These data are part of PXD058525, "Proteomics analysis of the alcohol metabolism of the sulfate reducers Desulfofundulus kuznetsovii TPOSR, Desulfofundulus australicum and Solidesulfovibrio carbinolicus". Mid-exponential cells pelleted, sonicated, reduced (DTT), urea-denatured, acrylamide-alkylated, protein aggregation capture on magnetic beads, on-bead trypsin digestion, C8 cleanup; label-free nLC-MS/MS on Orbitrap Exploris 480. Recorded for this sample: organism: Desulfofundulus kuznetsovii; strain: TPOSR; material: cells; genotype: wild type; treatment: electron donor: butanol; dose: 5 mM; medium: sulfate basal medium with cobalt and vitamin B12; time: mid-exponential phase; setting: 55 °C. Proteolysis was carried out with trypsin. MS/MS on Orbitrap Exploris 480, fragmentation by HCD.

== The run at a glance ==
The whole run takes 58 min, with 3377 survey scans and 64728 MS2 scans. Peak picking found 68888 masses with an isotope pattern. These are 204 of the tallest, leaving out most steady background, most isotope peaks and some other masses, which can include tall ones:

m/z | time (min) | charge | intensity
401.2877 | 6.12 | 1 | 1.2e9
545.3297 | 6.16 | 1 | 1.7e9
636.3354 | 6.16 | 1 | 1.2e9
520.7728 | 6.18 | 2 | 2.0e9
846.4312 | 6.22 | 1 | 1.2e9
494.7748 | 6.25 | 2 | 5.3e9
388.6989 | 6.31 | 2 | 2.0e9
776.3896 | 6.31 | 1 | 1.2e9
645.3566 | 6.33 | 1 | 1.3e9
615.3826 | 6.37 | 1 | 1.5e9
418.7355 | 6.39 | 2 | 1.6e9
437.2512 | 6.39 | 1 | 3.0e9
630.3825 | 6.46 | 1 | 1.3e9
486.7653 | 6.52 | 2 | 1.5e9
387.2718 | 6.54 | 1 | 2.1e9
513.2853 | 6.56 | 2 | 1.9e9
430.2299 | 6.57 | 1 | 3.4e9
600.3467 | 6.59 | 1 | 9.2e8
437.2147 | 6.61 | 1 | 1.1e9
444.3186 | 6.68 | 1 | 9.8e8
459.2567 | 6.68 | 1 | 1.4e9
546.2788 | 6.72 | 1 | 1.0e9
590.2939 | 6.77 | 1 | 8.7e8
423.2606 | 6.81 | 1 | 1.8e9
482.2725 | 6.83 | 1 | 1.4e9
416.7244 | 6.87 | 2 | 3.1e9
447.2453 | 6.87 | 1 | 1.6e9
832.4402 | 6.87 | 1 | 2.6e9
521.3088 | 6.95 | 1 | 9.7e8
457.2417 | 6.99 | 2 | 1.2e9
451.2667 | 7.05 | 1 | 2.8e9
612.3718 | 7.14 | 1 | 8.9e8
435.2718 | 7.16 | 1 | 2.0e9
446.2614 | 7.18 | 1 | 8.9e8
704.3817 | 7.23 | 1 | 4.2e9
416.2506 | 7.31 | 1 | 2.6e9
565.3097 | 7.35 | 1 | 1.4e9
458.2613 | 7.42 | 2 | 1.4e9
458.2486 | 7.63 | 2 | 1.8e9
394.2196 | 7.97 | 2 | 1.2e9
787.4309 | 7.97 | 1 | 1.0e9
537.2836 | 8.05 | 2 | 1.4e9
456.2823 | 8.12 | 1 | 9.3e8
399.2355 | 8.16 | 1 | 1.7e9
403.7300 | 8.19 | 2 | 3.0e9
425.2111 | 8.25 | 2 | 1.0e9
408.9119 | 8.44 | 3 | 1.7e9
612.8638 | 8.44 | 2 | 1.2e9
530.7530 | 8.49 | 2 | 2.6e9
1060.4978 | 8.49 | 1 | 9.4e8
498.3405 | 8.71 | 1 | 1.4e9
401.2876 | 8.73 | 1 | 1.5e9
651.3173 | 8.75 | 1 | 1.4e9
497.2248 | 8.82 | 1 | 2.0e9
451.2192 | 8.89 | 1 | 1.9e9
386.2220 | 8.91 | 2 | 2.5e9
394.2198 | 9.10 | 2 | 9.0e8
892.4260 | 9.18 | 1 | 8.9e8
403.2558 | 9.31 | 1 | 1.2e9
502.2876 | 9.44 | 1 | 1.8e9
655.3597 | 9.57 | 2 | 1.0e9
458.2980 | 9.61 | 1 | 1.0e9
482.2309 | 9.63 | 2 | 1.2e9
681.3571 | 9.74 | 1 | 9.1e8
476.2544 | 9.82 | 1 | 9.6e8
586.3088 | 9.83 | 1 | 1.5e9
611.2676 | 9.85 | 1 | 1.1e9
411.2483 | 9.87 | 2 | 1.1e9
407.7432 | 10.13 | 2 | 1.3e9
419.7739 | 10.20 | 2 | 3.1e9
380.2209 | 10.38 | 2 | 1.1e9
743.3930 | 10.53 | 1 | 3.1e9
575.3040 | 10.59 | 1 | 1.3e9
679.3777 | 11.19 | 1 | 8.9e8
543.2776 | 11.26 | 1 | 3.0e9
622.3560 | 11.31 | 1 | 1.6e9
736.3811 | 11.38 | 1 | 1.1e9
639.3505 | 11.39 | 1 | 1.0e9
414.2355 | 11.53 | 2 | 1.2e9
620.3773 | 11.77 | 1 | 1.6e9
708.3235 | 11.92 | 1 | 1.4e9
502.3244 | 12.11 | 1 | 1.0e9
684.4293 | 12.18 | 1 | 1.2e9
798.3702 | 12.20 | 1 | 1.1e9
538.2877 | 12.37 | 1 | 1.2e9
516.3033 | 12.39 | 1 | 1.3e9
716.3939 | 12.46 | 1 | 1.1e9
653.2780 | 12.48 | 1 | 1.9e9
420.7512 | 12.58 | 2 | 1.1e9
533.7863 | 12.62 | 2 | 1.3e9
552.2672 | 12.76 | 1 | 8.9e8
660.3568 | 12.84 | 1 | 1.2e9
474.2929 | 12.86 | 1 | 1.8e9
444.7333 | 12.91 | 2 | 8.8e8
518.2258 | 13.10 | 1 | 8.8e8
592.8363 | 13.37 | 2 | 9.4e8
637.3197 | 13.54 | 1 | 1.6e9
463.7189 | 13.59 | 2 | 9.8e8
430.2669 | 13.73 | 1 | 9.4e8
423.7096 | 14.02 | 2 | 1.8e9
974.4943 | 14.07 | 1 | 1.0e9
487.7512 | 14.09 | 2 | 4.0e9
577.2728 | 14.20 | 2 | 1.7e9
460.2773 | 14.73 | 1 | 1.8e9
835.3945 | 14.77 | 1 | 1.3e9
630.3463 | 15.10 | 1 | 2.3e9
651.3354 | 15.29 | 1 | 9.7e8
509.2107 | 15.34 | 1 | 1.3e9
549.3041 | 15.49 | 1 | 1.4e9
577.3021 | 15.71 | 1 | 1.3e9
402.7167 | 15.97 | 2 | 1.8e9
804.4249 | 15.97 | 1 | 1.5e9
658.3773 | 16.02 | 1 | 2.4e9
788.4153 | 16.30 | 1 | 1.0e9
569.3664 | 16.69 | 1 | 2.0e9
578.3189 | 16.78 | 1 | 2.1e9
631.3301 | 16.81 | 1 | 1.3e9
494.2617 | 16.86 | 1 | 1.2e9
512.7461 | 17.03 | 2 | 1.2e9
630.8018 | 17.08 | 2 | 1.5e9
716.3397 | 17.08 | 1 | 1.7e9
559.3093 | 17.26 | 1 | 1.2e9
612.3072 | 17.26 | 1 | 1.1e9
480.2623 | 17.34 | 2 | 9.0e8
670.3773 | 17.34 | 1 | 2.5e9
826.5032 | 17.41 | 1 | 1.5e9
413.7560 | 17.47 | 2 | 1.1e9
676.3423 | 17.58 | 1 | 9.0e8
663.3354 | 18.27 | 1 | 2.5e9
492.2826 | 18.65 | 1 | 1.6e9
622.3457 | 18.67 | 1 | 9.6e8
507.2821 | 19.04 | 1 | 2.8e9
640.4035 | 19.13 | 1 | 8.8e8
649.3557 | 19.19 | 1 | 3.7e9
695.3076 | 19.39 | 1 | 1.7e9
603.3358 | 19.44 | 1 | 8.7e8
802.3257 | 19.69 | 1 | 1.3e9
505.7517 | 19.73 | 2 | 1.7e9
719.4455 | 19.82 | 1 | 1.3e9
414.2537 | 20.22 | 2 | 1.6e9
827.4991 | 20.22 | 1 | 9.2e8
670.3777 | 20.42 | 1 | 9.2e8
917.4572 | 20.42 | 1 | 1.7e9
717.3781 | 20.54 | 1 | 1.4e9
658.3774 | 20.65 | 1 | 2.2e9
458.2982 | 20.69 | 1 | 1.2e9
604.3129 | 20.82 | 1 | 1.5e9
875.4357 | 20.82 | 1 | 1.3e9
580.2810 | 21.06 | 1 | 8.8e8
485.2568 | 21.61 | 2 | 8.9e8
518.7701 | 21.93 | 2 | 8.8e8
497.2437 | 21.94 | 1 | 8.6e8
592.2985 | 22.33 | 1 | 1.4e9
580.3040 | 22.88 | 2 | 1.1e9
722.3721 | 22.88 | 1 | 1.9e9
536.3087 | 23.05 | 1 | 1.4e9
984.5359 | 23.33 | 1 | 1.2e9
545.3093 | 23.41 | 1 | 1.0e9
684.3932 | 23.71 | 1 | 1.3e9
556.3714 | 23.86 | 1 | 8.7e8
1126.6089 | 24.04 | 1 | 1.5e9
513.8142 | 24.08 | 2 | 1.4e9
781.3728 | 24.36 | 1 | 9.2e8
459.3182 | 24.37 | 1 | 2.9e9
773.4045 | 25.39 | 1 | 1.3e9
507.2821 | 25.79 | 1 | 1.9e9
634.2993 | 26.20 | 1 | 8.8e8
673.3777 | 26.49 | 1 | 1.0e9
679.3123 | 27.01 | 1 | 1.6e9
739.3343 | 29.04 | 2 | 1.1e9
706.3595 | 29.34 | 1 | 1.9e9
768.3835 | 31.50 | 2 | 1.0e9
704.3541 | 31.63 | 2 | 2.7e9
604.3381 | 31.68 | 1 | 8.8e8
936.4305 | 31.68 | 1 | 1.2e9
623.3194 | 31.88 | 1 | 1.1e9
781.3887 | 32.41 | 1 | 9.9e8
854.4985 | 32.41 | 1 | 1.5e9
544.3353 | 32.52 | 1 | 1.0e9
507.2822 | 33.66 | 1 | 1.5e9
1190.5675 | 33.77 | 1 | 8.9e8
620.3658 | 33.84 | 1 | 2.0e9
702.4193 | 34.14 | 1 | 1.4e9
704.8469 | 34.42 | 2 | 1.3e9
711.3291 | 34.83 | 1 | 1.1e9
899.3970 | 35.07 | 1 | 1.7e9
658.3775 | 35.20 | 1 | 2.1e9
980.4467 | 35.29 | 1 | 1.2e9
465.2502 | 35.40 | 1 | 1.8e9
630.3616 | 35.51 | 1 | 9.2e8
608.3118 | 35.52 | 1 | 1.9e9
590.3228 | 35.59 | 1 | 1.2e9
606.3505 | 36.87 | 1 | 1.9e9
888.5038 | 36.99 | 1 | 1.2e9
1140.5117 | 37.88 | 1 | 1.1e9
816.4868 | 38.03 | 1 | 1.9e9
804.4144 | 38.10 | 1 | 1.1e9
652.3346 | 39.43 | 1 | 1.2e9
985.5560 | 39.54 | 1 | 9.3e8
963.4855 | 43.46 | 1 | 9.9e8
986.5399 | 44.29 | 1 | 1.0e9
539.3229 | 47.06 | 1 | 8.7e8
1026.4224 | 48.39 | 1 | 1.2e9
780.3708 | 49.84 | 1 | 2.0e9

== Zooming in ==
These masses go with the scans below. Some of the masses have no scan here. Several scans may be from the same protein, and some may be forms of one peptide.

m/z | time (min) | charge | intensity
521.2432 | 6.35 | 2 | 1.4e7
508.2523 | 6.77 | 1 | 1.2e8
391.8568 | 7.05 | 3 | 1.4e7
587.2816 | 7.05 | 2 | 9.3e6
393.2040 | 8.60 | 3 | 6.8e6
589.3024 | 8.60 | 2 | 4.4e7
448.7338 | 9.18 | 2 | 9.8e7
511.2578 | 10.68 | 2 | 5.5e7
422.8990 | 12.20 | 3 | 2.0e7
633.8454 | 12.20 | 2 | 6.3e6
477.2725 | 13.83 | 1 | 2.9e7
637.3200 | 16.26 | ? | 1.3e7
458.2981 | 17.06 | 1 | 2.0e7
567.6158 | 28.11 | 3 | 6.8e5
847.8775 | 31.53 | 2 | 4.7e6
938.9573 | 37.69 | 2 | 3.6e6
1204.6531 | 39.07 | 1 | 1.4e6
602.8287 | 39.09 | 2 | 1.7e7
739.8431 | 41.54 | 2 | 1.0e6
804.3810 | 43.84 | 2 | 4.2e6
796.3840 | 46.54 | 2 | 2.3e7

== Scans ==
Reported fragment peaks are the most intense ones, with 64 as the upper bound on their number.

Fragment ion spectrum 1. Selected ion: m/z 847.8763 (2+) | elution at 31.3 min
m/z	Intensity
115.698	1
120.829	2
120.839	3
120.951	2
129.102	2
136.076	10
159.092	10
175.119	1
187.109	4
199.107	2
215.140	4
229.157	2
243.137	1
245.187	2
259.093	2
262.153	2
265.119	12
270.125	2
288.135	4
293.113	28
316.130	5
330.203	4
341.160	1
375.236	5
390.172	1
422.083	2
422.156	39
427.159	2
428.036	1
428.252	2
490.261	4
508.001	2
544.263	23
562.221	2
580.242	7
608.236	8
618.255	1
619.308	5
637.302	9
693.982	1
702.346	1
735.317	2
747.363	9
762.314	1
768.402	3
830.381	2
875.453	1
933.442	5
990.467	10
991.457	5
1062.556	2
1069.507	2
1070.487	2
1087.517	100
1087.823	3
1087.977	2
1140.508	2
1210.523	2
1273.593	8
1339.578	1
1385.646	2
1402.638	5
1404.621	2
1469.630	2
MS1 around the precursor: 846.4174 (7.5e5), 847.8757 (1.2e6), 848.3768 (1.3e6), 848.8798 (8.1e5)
What each peak is:
136.08: Imm-Y
159.09: Imm-W
175.12: y1
259.09: internal EE
262.15: y2
265.12: a2
288.14: internal EW-CO
293.11: b2
316.13: internal EW
341.16: internal WPG
375.24: y3
422.16: b3
490.26: y4
544.26: y9++
580.24: a4
608.24: b4
619.31: y5
637.30: y10++
747.36: y6
762.31: b6
933.44: y7
990.47: y8
1069.51: y9-H2O
1070.49: y9-NH3
1087.52: y9
1273.59: y10
1402.64: y11
Proposed sequence: YEEWPGWQEDISR
Confidence: near certain, 99%
Not ruled out: -

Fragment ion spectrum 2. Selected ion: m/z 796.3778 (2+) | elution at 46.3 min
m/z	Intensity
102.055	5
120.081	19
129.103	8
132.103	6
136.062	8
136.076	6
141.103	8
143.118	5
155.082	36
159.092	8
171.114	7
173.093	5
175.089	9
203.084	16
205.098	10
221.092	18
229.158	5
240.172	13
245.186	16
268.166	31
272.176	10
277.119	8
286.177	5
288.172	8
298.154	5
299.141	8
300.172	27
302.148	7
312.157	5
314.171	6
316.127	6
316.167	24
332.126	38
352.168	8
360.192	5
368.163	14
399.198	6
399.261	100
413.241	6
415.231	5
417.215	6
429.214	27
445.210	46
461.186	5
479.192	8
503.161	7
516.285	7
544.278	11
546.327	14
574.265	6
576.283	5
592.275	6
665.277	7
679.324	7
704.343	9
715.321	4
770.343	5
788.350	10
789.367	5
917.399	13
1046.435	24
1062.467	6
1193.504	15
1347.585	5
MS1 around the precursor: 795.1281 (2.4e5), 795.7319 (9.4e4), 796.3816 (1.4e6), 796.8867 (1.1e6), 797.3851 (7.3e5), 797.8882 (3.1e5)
What each peak is:
102.06: Imm-E
120.08: Imm-F
132.10: y1
143.12: internal GL-CO
155.08: internal PG
171.11: internal GL
175.09: a2
203.08: b2
245.19: y2
268.17: internal PGL
277.12: internal EF
302.15: internal FPG
314.17: internal AEL
332.13: b3
399.26: y4
413.24: internal AELV
415.23: internal FPGL
417.22: a4
445.21: b4
503.16: internal DEEE
516.29: a5
544.28: b5
546.33: y5
770.34: b7-H2O
788.35: b7
917.40: b8
1046.44: b9
1193.50: b10
1347.59: b12
Proposed sequence: MAELVDEEEFPGLL
Confidence: very likely, 90%
Not ruled out: -

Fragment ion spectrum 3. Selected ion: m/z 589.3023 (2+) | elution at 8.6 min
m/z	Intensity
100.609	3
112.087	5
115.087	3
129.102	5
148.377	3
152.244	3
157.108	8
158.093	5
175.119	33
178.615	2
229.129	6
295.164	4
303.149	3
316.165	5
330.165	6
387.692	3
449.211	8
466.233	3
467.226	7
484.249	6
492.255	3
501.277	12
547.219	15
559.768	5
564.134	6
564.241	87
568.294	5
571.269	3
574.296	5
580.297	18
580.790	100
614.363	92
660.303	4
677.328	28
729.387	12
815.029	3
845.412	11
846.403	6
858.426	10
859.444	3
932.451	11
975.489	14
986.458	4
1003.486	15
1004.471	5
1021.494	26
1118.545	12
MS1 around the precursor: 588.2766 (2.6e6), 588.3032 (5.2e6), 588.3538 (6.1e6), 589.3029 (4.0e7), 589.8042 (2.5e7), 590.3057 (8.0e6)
What each peak is:
112.09: Imm-R-NH3
157.11: y1-H2O
158.09: y1-NH3
175.12: y1
229.13: y2-NH3
303.15: b2-NH3
316.17: y3-NH3
330.17: b5-H2O++
387.69: b6++
449.21: b3
484.25: y5-NH3
501.28: y5
547.22: b4-NH3
564.24: b4
580.30: prec-H2O++
580.79: prec-NH3++
614.36: y6
660.30: b5-NH3
677.33: b5
729.39: y7
845.41: b7
858.43: y8
932.45: b8
975.49: a9
986.46: b9-NH3
1003.49: b9
1004.47: y9-NH3
1021.49: y9
Proposed sequence: RYEDLPASAR
Confidence: near certain, 99%
Not ruled out: -

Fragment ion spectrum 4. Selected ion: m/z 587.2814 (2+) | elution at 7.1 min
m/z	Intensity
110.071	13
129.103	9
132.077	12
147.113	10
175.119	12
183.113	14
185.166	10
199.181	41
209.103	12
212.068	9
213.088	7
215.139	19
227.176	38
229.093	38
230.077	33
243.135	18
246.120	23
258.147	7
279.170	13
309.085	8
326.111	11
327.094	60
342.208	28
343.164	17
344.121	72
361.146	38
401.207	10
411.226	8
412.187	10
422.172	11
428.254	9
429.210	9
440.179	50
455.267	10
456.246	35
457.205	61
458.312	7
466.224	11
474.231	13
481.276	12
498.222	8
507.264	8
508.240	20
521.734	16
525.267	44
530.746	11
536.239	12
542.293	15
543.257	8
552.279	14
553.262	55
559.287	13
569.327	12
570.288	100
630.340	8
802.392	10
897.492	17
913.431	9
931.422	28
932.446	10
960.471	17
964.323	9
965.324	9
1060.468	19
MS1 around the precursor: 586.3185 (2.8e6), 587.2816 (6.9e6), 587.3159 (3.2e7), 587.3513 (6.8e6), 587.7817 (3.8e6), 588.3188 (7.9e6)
What each peak is:
110.07: Imm-H
129.10: y1-H2O
147.11: y1
215.14: a2
243.14: b2
457.21: y8-H2O++
466.22: y8++
521.73: y9-H2O++
530.75: y9++
630.34: y5
802.39: y7
913.43: y8-H2O
931.42: y8
1060.47: y9
Proposed sequence: IEEGDHQFAK
Confidence: near certain, 98%
Not ruled out: -

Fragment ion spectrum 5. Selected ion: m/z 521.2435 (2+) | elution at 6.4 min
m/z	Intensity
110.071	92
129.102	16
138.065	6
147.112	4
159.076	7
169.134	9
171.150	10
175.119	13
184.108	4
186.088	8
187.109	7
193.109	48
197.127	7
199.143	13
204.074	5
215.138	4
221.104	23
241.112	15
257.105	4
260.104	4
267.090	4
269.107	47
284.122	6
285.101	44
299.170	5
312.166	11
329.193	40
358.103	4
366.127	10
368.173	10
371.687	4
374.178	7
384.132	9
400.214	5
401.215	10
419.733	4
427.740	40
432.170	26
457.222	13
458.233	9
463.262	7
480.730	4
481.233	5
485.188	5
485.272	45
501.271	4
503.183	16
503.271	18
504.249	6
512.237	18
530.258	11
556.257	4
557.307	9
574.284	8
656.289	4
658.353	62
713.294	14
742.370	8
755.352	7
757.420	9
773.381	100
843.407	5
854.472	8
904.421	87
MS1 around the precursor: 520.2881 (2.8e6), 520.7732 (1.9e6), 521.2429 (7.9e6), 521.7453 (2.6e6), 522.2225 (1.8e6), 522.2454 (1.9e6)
What each peak is:
110.07: Imm-H
175.12: y1
241.11: a2
269.11: b2
312.17: y3-NH3
329.19: y3
366.13: b3-H2O
384.13: b3
458.23: y4
512.24: prec-H2O++
557.31: y5
658.35: y6
713.29: b6
773.38: y7
904.42: y8
Proposed sequence: HMDTVEPGR
Confidence: near certain, 99%
Not ruled out: -

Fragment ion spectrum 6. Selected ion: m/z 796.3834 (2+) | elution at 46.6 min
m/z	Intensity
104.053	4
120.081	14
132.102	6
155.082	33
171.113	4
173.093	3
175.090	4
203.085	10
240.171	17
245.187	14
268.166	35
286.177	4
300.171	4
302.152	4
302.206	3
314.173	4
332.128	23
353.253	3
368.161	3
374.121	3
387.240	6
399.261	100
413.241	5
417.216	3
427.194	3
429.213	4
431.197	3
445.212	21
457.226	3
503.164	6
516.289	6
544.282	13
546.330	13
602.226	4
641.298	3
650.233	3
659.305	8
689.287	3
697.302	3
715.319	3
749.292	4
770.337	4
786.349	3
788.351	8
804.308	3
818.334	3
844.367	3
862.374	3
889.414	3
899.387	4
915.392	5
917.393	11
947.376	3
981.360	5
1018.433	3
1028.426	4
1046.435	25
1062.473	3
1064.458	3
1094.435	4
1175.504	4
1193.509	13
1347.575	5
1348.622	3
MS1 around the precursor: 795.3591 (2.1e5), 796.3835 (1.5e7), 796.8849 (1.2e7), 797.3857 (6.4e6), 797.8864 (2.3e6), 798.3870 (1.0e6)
Same precursor as scan 2 and at about the same time. Recurring here: scan 2's b8, b9, b10, b12, y1, y2, y4 and y5.
What each peak is:
104.05: Imm-M
120.08: Imm-F
132.10: y1
155.08: internal PG
171.11: internal GL
175.09: a2
203.09: b2
245.19: y2
268.17: internal PGL
302.15: internal FPG
302.21: y3
314.17: internal AEL
332.13: b3
374.12: internal DEE
399.26: y4
413.24: internal AELV
417.22: a4
445.21: b4
503.16: internal DEEE
516.29: a5
544.28: b5
546.33: y5
641.30: b6-H2O
659.31: b6
770.34: b7-H2O
788.35: b7
899.39: b8-H2O
917.39: b8
1028.43: b9-H2O
1046.44: b9
1175.50: b10-H2O
1193.51: b10
1347.58: b12
Proposed sequence: MAELVDEEEFPGLL
Confidence: near certain, 99%
Not ruled out: -

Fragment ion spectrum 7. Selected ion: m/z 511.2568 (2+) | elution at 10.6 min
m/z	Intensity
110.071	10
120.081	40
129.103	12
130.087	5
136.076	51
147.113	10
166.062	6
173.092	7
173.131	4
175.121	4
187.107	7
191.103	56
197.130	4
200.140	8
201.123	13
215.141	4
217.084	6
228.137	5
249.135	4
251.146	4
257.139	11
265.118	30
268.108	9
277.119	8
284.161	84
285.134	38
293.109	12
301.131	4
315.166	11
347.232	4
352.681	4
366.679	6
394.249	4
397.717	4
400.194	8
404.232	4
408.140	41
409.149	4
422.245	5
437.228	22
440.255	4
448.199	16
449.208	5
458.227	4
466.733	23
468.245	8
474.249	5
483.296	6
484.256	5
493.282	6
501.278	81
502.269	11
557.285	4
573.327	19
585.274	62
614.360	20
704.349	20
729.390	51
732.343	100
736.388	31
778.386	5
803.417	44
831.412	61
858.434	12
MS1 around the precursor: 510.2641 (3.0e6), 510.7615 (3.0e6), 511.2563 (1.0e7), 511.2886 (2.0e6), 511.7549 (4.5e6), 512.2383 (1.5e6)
Compared with scan 3, this peptide measures about 156.09 Da lighter. Recurring here: scan 3's y1, y5, y6, y7 and y8. Shifted by that mass: that scan's b4 to 408.14 (b3 here).
What each peak is:
136.08: Imm-Y
175.12: y1
251.15: y5++
265.12: a2
293.11: b2
404.23: y4
408.14: b3
484.26: y5-NH3
501.28: y5
614.36: y6
729.39: y7
858.43: y8
Proposed sequence: YEDLPASAR
Confidence: likely, 75%
Not ruled out: -

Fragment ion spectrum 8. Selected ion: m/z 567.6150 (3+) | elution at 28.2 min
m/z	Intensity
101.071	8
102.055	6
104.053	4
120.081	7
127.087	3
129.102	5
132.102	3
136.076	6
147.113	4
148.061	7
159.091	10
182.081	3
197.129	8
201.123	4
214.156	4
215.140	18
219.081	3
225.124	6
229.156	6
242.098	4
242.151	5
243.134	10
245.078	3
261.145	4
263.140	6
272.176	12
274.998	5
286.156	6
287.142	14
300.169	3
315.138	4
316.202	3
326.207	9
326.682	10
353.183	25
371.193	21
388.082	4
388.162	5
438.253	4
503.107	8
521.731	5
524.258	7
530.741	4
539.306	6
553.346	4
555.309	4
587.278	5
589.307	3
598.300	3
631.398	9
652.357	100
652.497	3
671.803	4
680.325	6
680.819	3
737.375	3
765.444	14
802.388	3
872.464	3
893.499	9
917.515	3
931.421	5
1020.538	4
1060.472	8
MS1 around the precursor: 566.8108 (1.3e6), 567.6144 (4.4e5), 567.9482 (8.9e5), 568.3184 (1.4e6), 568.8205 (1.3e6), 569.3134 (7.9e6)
Relative to scan 4, this peptide measures about 527.27 Da heavier. Shared peaks include that scan's y1, y7, y8, y9 and y9++.
What each peak is:
101.07: Imm-Q
102.06: a1
120.08: Imm-F
129.10: y1-H2O
147.11: y1
159.09: Imm-W
201.12: y2-NH3
215.14: a2
225.12: b2-H2O
243.13: b2
521.73: y9-H2O++
530.74: y9++
587.28: y10++
671.80: y11-NH3++
680.33: y11++
802.39: y7
931.42: y8
1060.47: y9
Proposed sequence: ELVWIEEGDHQFAK
Confidence: near certain, 99%
Not ruled out: -

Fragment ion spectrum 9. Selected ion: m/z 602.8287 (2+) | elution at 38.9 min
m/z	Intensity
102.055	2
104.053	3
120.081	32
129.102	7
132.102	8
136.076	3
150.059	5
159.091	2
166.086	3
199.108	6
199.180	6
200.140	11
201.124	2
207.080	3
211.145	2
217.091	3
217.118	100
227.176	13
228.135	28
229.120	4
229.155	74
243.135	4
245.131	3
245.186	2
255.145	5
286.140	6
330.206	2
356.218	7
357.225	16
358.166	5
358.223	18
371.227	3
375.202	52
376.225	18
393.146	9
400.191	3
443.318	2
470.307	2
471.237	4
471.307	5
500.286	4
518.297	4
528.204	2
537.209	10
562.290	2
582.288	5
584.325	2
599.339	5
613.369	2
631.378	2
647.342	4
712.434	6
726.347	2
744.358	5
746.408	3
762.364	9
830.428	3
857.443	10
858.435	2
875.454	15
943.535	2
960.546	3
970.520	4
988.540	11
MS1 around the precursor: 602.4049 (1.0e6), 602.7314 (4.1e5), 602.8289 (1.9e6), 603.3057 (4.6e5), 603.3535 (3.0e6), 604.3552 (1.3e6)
What each peak is:
102.06: a1
120.08: Imm-F
199.11: y2-H2O
217.12: y2
330.21: y3
371.23: internal KLE
500.29: b4-H2O
518.30: b4
647.34: b5
744.36: b6-H2O
762.36: b6
857.44: b7-H2O
858.44: b7-NH3
875.45: b7
960.55: a8
970.52: b8-H2O
988.54: b8
Proposed sequence: EFKLEDILPT
Confidence: near certain, 99%
Not ruled out: -

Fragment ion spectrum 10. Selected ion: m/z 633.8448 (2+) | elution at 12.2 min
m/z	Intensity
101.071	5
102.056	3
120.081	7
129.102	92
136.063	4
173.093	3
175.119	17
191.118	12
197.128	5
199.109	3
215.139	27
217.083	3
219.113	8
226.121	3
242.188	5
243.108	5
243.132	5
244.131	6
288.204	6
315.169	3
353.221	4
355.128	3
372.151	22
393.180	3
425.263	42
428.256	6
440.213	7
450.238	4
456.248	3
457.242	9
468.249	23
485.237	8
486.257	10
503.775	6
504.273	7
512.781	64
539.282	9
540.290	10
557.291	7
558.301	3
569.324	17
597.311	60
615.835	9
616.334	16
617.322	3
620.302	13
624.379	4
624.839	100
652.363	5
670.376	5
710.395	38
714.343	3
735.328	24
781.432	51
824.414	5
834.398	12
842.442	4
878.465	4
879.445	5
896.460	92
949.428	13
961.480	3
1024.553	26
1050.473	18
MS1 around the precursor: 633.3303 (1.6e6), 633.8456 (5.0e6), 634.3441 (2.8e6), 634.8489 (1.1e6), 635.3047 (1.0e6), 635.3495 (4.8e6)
What each peak is:
102.06: a1
175.12: y1
215.14: a2
242.19: internal LK
243.13: b2
244.13: internal KD
288.20: y2
315.17: internal KDA
353.22: b3-H2O
425.26: y3
468.25: b4-H2O
486.26: b4
503.78: y9-H2O++
504.27: y9-NH3++
512.78: y9++
539.28: b5-H2O
540.29: y4
557.29: b5
569.32: y10++
597.31: y5
624.84: prec-H2O++
652.36: b6-H2O
670.38: b6
710.40: y6
781.43: y7
824.41: b8-H2O
896.46: y8
961.48: b9-H2O
1024.55: y9
Proposed sequence: ELKDALGDHIR
Confidence: near certain, 99%
Not ruled out: -

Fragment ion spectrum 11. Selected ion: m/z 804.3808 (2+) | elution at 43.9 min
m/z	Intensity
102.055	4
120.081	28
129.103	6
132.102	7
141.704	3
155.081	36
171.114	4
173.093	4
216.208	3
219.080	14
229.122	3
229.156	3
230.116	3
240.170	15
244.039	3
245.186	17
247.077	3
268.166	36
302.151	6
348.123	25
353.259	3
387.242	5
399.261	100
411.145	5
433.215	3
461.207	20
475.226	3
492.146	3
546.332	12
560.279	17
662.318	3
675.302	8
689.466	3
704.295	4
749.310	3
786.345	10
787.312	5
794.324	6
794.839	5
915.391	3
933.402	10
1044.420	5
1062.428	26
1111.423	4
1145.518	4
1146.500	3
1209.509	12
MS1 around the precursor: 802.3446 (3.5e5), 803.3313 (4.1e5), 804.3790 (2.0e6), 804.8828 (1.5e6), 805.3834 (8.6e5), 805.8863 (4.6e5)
Relative to scan 6, this peptide measures about 15.99 Da heavier. Shared peaks include scan 6's y1, y2, y4 and y5. Moved by the same mass: scan 6's b2 to 219.08, b3 to 348.12, b4 to 461.21, b5 to 560.28, b6 to 675.30.
What each peak is:
102.06: Imm-E
120.08: Imm-F
132.10: y1
155.08: b2-CH4SO
171.11: internal GL
219.08: b2
245.19: y2
268.17: internal PGL
302.15: internal FPG
348.12: b3
399.26: y4
433.22: a4
461.21: b4
546.33: y5
560.28: b5
675.30: b6
786.35: b7-H2O
1044.42: b9-H2O
1062.43: b9
1209.51: b10
Proposed sequence: M[Oxidation]AELVDEEEFPGLL
Confidence: near certain, 99%
Not ruled out: -

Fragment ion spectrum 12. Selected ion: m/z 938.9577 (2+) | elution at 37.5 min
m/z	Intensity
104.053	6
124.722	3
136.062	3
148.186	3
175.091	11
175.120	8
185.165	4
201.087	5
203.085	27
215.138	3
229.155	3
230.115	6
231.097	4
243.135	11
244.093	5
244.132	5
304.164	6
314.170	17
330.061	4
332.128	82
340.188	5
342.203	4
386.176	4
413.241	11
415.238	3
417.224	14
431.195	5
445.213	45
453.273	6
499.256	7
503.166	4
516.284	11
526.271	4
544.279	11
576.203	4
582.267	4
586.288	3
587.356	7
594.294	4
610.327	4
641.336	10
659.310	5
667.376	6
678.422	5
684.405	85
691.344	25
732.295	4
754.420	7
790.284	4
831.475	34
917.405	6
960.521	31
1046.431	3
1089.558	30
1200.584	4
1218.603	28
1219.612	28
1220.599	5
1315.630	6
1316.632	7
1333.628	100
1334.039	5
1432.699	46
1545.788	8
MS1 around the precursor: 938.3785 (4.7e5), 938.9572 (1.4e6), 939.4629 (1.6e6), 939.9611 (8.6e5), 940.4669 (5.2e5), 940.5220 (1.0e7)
Compared with scan 6, this peptide measures about 285.15 Da heavier. Recurring here: scan 6's b2, b3, b4, b5, b6, b8 and b9. Shifted by that mass: that scan's y3 to 587.36 (y5 here), y4 to 684.41 (y6 here), y5 to 831.48 (y7 here).
What each peak is:
104.05: Imm-M
175.09: a2
175.12: y1
201.09: internal AE
203.09: b2
215.14: internal EL-CO
243.14: internal EL
304.16: y2
314.17: internal AEL
332.13: b3
342.20: internal ELV
413.24: internal AELV
415.24: internal FPGL
431.20: internal EFPG
445.21: b4
503.17: internal DEEE
516.28: a5
526.27: b5-H2O
544.28: b5
587.36: y5
659.31: b6
667.38: y6-NH3
684.41: y6
831.48: y7
917.41: b8
960.52: y8
1046.43: b9
1089.56: y9
1200.58: y10-H2O
1218.60: y10
1219.61: y10 isotope
1315.63: y11-H2O
1316.63: y11-H2O isotope
1333.63: y11
1432.70: y12
1545.79: y13
Proposed sequence: MAELVDEEEFPGLLER
Confidence: near certain, 99%
Not ruled out: -

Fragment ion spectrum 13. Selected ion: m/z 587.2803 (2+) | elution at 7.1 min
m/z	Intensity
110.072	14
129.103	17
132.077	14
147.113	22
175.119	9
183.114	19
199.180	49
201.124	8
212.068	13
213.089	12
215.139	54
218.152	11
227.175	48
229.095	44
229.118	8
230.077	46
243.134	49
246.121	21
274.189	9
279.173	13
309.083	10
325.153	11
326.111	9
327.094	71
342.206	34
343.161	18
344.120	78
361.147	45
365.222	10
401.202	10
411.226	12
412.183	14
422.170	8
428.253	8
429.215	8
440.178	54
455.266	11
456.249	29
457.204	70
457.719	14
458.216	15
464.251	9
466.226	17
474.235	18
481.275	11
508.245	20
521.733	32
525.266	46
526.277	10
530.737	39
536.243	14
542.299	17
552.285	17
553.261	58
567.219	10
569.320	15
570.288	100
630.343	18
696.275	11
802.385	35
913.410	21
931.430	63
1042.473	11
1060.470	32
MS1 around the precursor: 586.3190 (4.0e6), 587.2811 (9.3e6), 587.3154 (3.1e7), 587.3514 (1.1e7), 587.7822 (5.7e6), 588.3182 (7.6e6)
Same precursor as scan 4 and at about the same time. Shared peaks include scan 4's b2, y1, y5, y7, y8, y8++, y9 and y9++.
What each peak is:
110.07: Imm-H
129.10: y1-H2O
147.11: y1
201.12: y2-NH3
215.14: a2
218.15: y2
243.13: b2
365.22: y3
457.20: y8-H2O++
466.23: y8++
521.73: y9-H2O++
530.74: y9++
630.34: y5
802.39: y7
913.41: y8-H2O
931.43: y8
1042.47: y9-H2O
1060.47: y9
Proposed sequence: IEEGDHQFAK
Confidence: near certain, 99%
Not ruled out: -

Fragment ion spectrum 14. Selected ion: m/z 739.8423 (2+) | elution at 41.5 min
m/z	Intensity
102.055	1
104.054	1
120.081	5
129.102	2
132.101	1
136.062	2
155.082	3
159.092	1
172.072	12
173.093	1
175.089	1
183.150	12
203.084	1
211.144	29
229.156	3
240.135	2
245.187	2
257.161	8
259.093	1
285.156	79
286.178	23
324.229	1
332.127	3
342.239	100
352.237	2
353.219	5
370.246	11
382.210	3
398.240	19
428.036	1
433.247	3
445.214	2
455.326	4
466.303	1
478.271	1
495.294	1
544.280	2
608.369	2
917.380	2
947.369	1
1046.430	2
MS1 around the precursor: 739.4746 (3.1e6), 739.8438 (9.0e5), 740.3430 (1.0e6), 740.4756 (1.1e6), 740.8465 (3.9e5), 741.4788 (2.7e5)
Against scan 2, the neutral mass is about 113.07 Da lighter. Shared peaks include that scan's b2, b3, b4, b5, b8, b9 and y1. Shifted by that mass: scan 2's y5 to 433.25 (y4 here).
What each peak is:
102.06: Imm-E
104.05: Imm-M
120.08: Imm-F
132.10: y1
175.09: a2
203.08: b2
286.18: y3
332.13: b3
433.25: y4
445.21: b4
544.28: b5
917.38: b8
1046.43: b9
Proposed sequence: MAELVDEEEFPGL
Confidence: very likely, 90%
Not ruled out: -

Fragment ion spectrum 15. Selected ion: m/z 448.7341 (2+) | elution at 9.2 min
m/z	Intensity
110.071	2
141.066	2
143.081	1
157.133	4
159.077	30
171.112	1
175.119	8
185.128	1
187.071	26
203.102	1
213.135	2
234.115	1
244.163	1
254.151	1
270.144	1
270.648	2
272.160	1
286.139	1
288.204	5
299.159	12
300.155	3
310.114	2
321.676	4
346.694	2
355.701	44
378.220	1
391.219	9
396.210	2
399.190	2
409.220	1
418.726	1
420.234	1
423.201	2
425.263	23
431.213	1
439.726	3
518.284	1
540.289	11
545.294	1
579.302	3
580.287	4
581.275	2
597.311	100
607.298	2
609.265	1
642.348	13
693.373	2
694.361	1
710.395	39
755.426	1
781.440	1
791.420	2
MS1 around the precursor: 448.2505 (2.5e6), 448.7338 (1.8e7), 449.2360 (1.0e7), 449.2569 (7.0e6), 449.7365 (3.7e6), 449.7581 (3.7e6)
Compared with scan 10, the neutral mass is about 370.22 Da lighter. Shared peaks include that scan's y1, y2, y3, y4, y5 and y6. Shifted by that mass: scan 10's b5 to 187.07 (b2 here), b6 to 300.16 (b3 here).
What each peak is:
110.07: Imm-H
157.13: internal AL-CO
159.08: a2
171.11: internal LG
175.12: y1
185.13: internal AL
187.07: b2
270.65: y4++
272.16: a3
286.14: internal LGD
288.20: y2
299.16: y5++
300.16: b3
310.11: internal GDH
346.69: y6-H2O++
355.70: y6++
391.22: y7++
423.20: internal LGDH
425.26: y3
439.73: prec-H2O++
540.29: y4
579.30: y5-H2O
580.29: y5-NH3
597.31: y5
609.27: b6
693.37: y6-NH3
710.40: y6
Proposed sequence: DALGDHIR
Confidence: near certain, 99%
Not ruled out: -

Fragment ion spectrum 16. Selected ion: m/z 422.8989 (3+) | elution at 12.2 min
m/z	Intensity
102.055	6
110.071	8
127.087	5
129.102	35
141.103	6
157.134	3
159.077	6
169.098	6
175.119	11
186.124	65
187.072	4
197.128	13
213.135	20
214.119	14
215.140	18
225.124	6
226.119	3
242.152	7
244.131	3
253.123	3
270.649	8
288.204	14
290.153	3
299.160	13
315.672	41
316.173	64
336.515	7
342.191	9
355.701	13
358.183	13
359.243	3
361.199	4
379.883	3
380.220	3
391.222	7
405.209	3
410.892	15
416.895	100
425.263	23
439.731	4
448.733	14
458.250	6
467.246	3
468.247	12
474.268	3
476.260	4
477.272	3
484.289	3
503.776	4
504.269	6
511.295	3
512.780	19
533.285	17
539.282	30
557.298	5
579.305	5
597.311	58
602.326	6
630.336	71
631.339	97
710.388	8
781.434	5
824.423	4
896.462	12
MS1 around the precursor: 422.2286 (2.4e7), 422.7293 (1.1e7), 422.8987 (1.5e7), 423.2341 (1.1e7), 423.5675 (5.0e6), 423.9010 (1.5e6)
Same neutral mass as scan 10, at another charge and at about the same time. The peaks in common include scan 10's y1, y2, y3, y5, y6, y7, y8 and y9++.
What each peak is:
102.06: a1
110.07: Imm-H
159.08: internal DA-CO
175.12: y1
187.07: internal DA
213.14: y3++
215.14: a2
225.12: b2-H2O
242.15: internal ALG
244.13: internal KD
270.65: y4++
288.20: y2
290.15: y5-H2O++
299.16: y5++
342.19: y9+++
355.70: y6++
379.88: y10+++
380.22: y10+++ isotope
391.22: y7++
416.90: prec-H2O+++
425.26: y3
439.73: y8-H2O++
448.73: y8++
468.25: b4-H2O
503.78: y9-H2O++
504.27: y9-NH3++
512.78: y9++
539.28: b5-H2O
557.30: b5
579.31: y5-H2O
597.31: y5
710.39: y6
781.43: y7
824.42: b8-H2O
896.46: y8
Proposed sequence: ELKDALGDHIR
Confidence: near certain, 99%
Not ruled out: -

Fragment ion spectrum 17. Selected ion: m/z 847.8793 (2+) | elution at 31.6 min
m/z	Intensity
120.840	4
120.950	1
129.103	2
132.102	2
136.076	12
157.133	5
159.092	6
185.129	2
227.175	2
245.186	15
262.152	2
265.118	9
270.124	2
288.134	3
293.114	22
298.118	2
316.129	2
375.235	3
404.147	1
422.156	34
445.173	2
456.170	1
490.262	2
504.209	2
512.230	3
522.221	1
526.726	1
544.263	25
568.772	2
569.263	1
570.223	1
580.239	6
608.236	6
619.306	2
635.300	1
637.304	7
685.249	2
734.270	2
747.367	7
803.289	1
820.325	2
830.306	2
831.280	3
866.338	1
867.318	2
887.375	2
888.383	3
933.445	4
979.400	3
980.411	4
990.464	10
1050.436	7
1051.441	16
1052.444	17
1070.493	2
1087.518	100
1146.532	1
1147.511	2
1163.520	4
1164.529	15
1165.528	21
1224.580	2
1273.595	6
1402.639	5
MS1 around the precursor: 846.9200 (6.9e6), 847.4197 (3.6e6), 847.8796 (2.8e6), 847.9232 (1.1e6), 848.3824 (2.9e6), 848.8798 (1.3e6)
The same precursor as scan 1 and at about the same time. The peaks in common include scan 1's y6, y7, y8, y9, y9++, y10, y10++ and y11.
What each peak is:
136.08: Imm-Y
159.09: Imm-W
262.15: y2
265.12: a2
288.13: internal EW-CO
293.11: b2
298.12: internal EW-H2O
316.13: internal EW
375.24: y3
404.15: b3-H2O
422.16: b3
445.17: internal EEW
490.26: y4
544.26: y9++
580.24: a4
608.24: b4
619.31: y5
637.30: y10++
747.37: y6
933.45: y7
990.46: y8
1070.49: y9-NH3
1087.52: y9
1273.60: y10
1402.64: y11
Proposed sequence: YEEWPGWQEDISR
Confidence: near certain, 99%
Not ruled out: -

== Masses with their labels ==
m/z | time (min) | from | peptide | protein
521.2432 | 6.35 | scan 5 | HMDTVEPGR | Peptidase T-like protein (A0A1M6I7I3)
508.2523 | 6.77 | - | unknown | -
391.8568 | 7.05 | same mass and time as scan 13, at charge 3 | IEEGDHQFAK | Putative redox protein (A0A1M6BCE9)
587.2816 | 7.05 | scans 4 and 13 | IEEGDHQFAK | Putative redox protein (A0A1M6BCE9)
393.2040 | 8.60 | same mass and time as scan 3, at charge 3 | RYEDLPASAR | purA
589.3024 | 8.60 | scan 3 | RYEDLPASAR | purA
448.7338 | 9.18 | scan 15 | DALGDHIR | purA
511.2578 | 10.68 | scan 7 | YEDLPASAR (uncertain) | purA, if the peptide is right
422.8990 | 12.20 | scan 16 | ELKDALGDHIR | purA
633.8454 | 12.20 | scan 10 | ELKDALGDHIR | purA
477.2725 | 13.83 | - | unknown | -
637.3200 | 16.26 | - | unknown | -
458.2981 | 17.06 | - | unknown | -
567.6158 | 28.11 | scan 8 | ELVWIEEGDHQFAK | Putative redox protein (A0A1M6BCE9)
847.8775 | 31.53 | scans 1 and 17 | YEEWPGWQEDISR | purA
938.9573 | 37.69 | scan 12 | MAELVDEEEFPGLLER | purA
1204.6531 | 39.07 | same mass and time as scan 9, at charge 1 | EFKLEDILPT | purA
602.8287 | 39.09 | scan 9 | EFKLEDILPT | purA
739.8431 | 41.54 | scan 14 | MAELVDEEEFPGL | purA
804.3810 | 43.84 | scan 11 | M[Oxidation]AELVDEEEFPGLL | purA
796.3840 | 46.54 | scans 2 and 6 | MAELVDEEEFPGLL | purA

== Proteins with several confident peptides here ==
- Scans 1, 2, 3, 6, 9, 10, 11, 12, 14, 15, 16 and 17: 8 peptides of Adenylosuccinate synthetase (purA, A0A1M6D4E7, Desulfofundulus thermosubterraneus). These scans cover residues 147-162, 179-188, 280-290, 370-382 and 385-394 of its 427 residues. Scan 7 may belong here too.
- Scans 4, 8 and 13: 2 peptides of Putative redox protein (SAMN02745219_00379, A0A1M6BCE9, Desulfofundulus thermosubterraneus). These scans cover residues 226-239 of its 261 residues.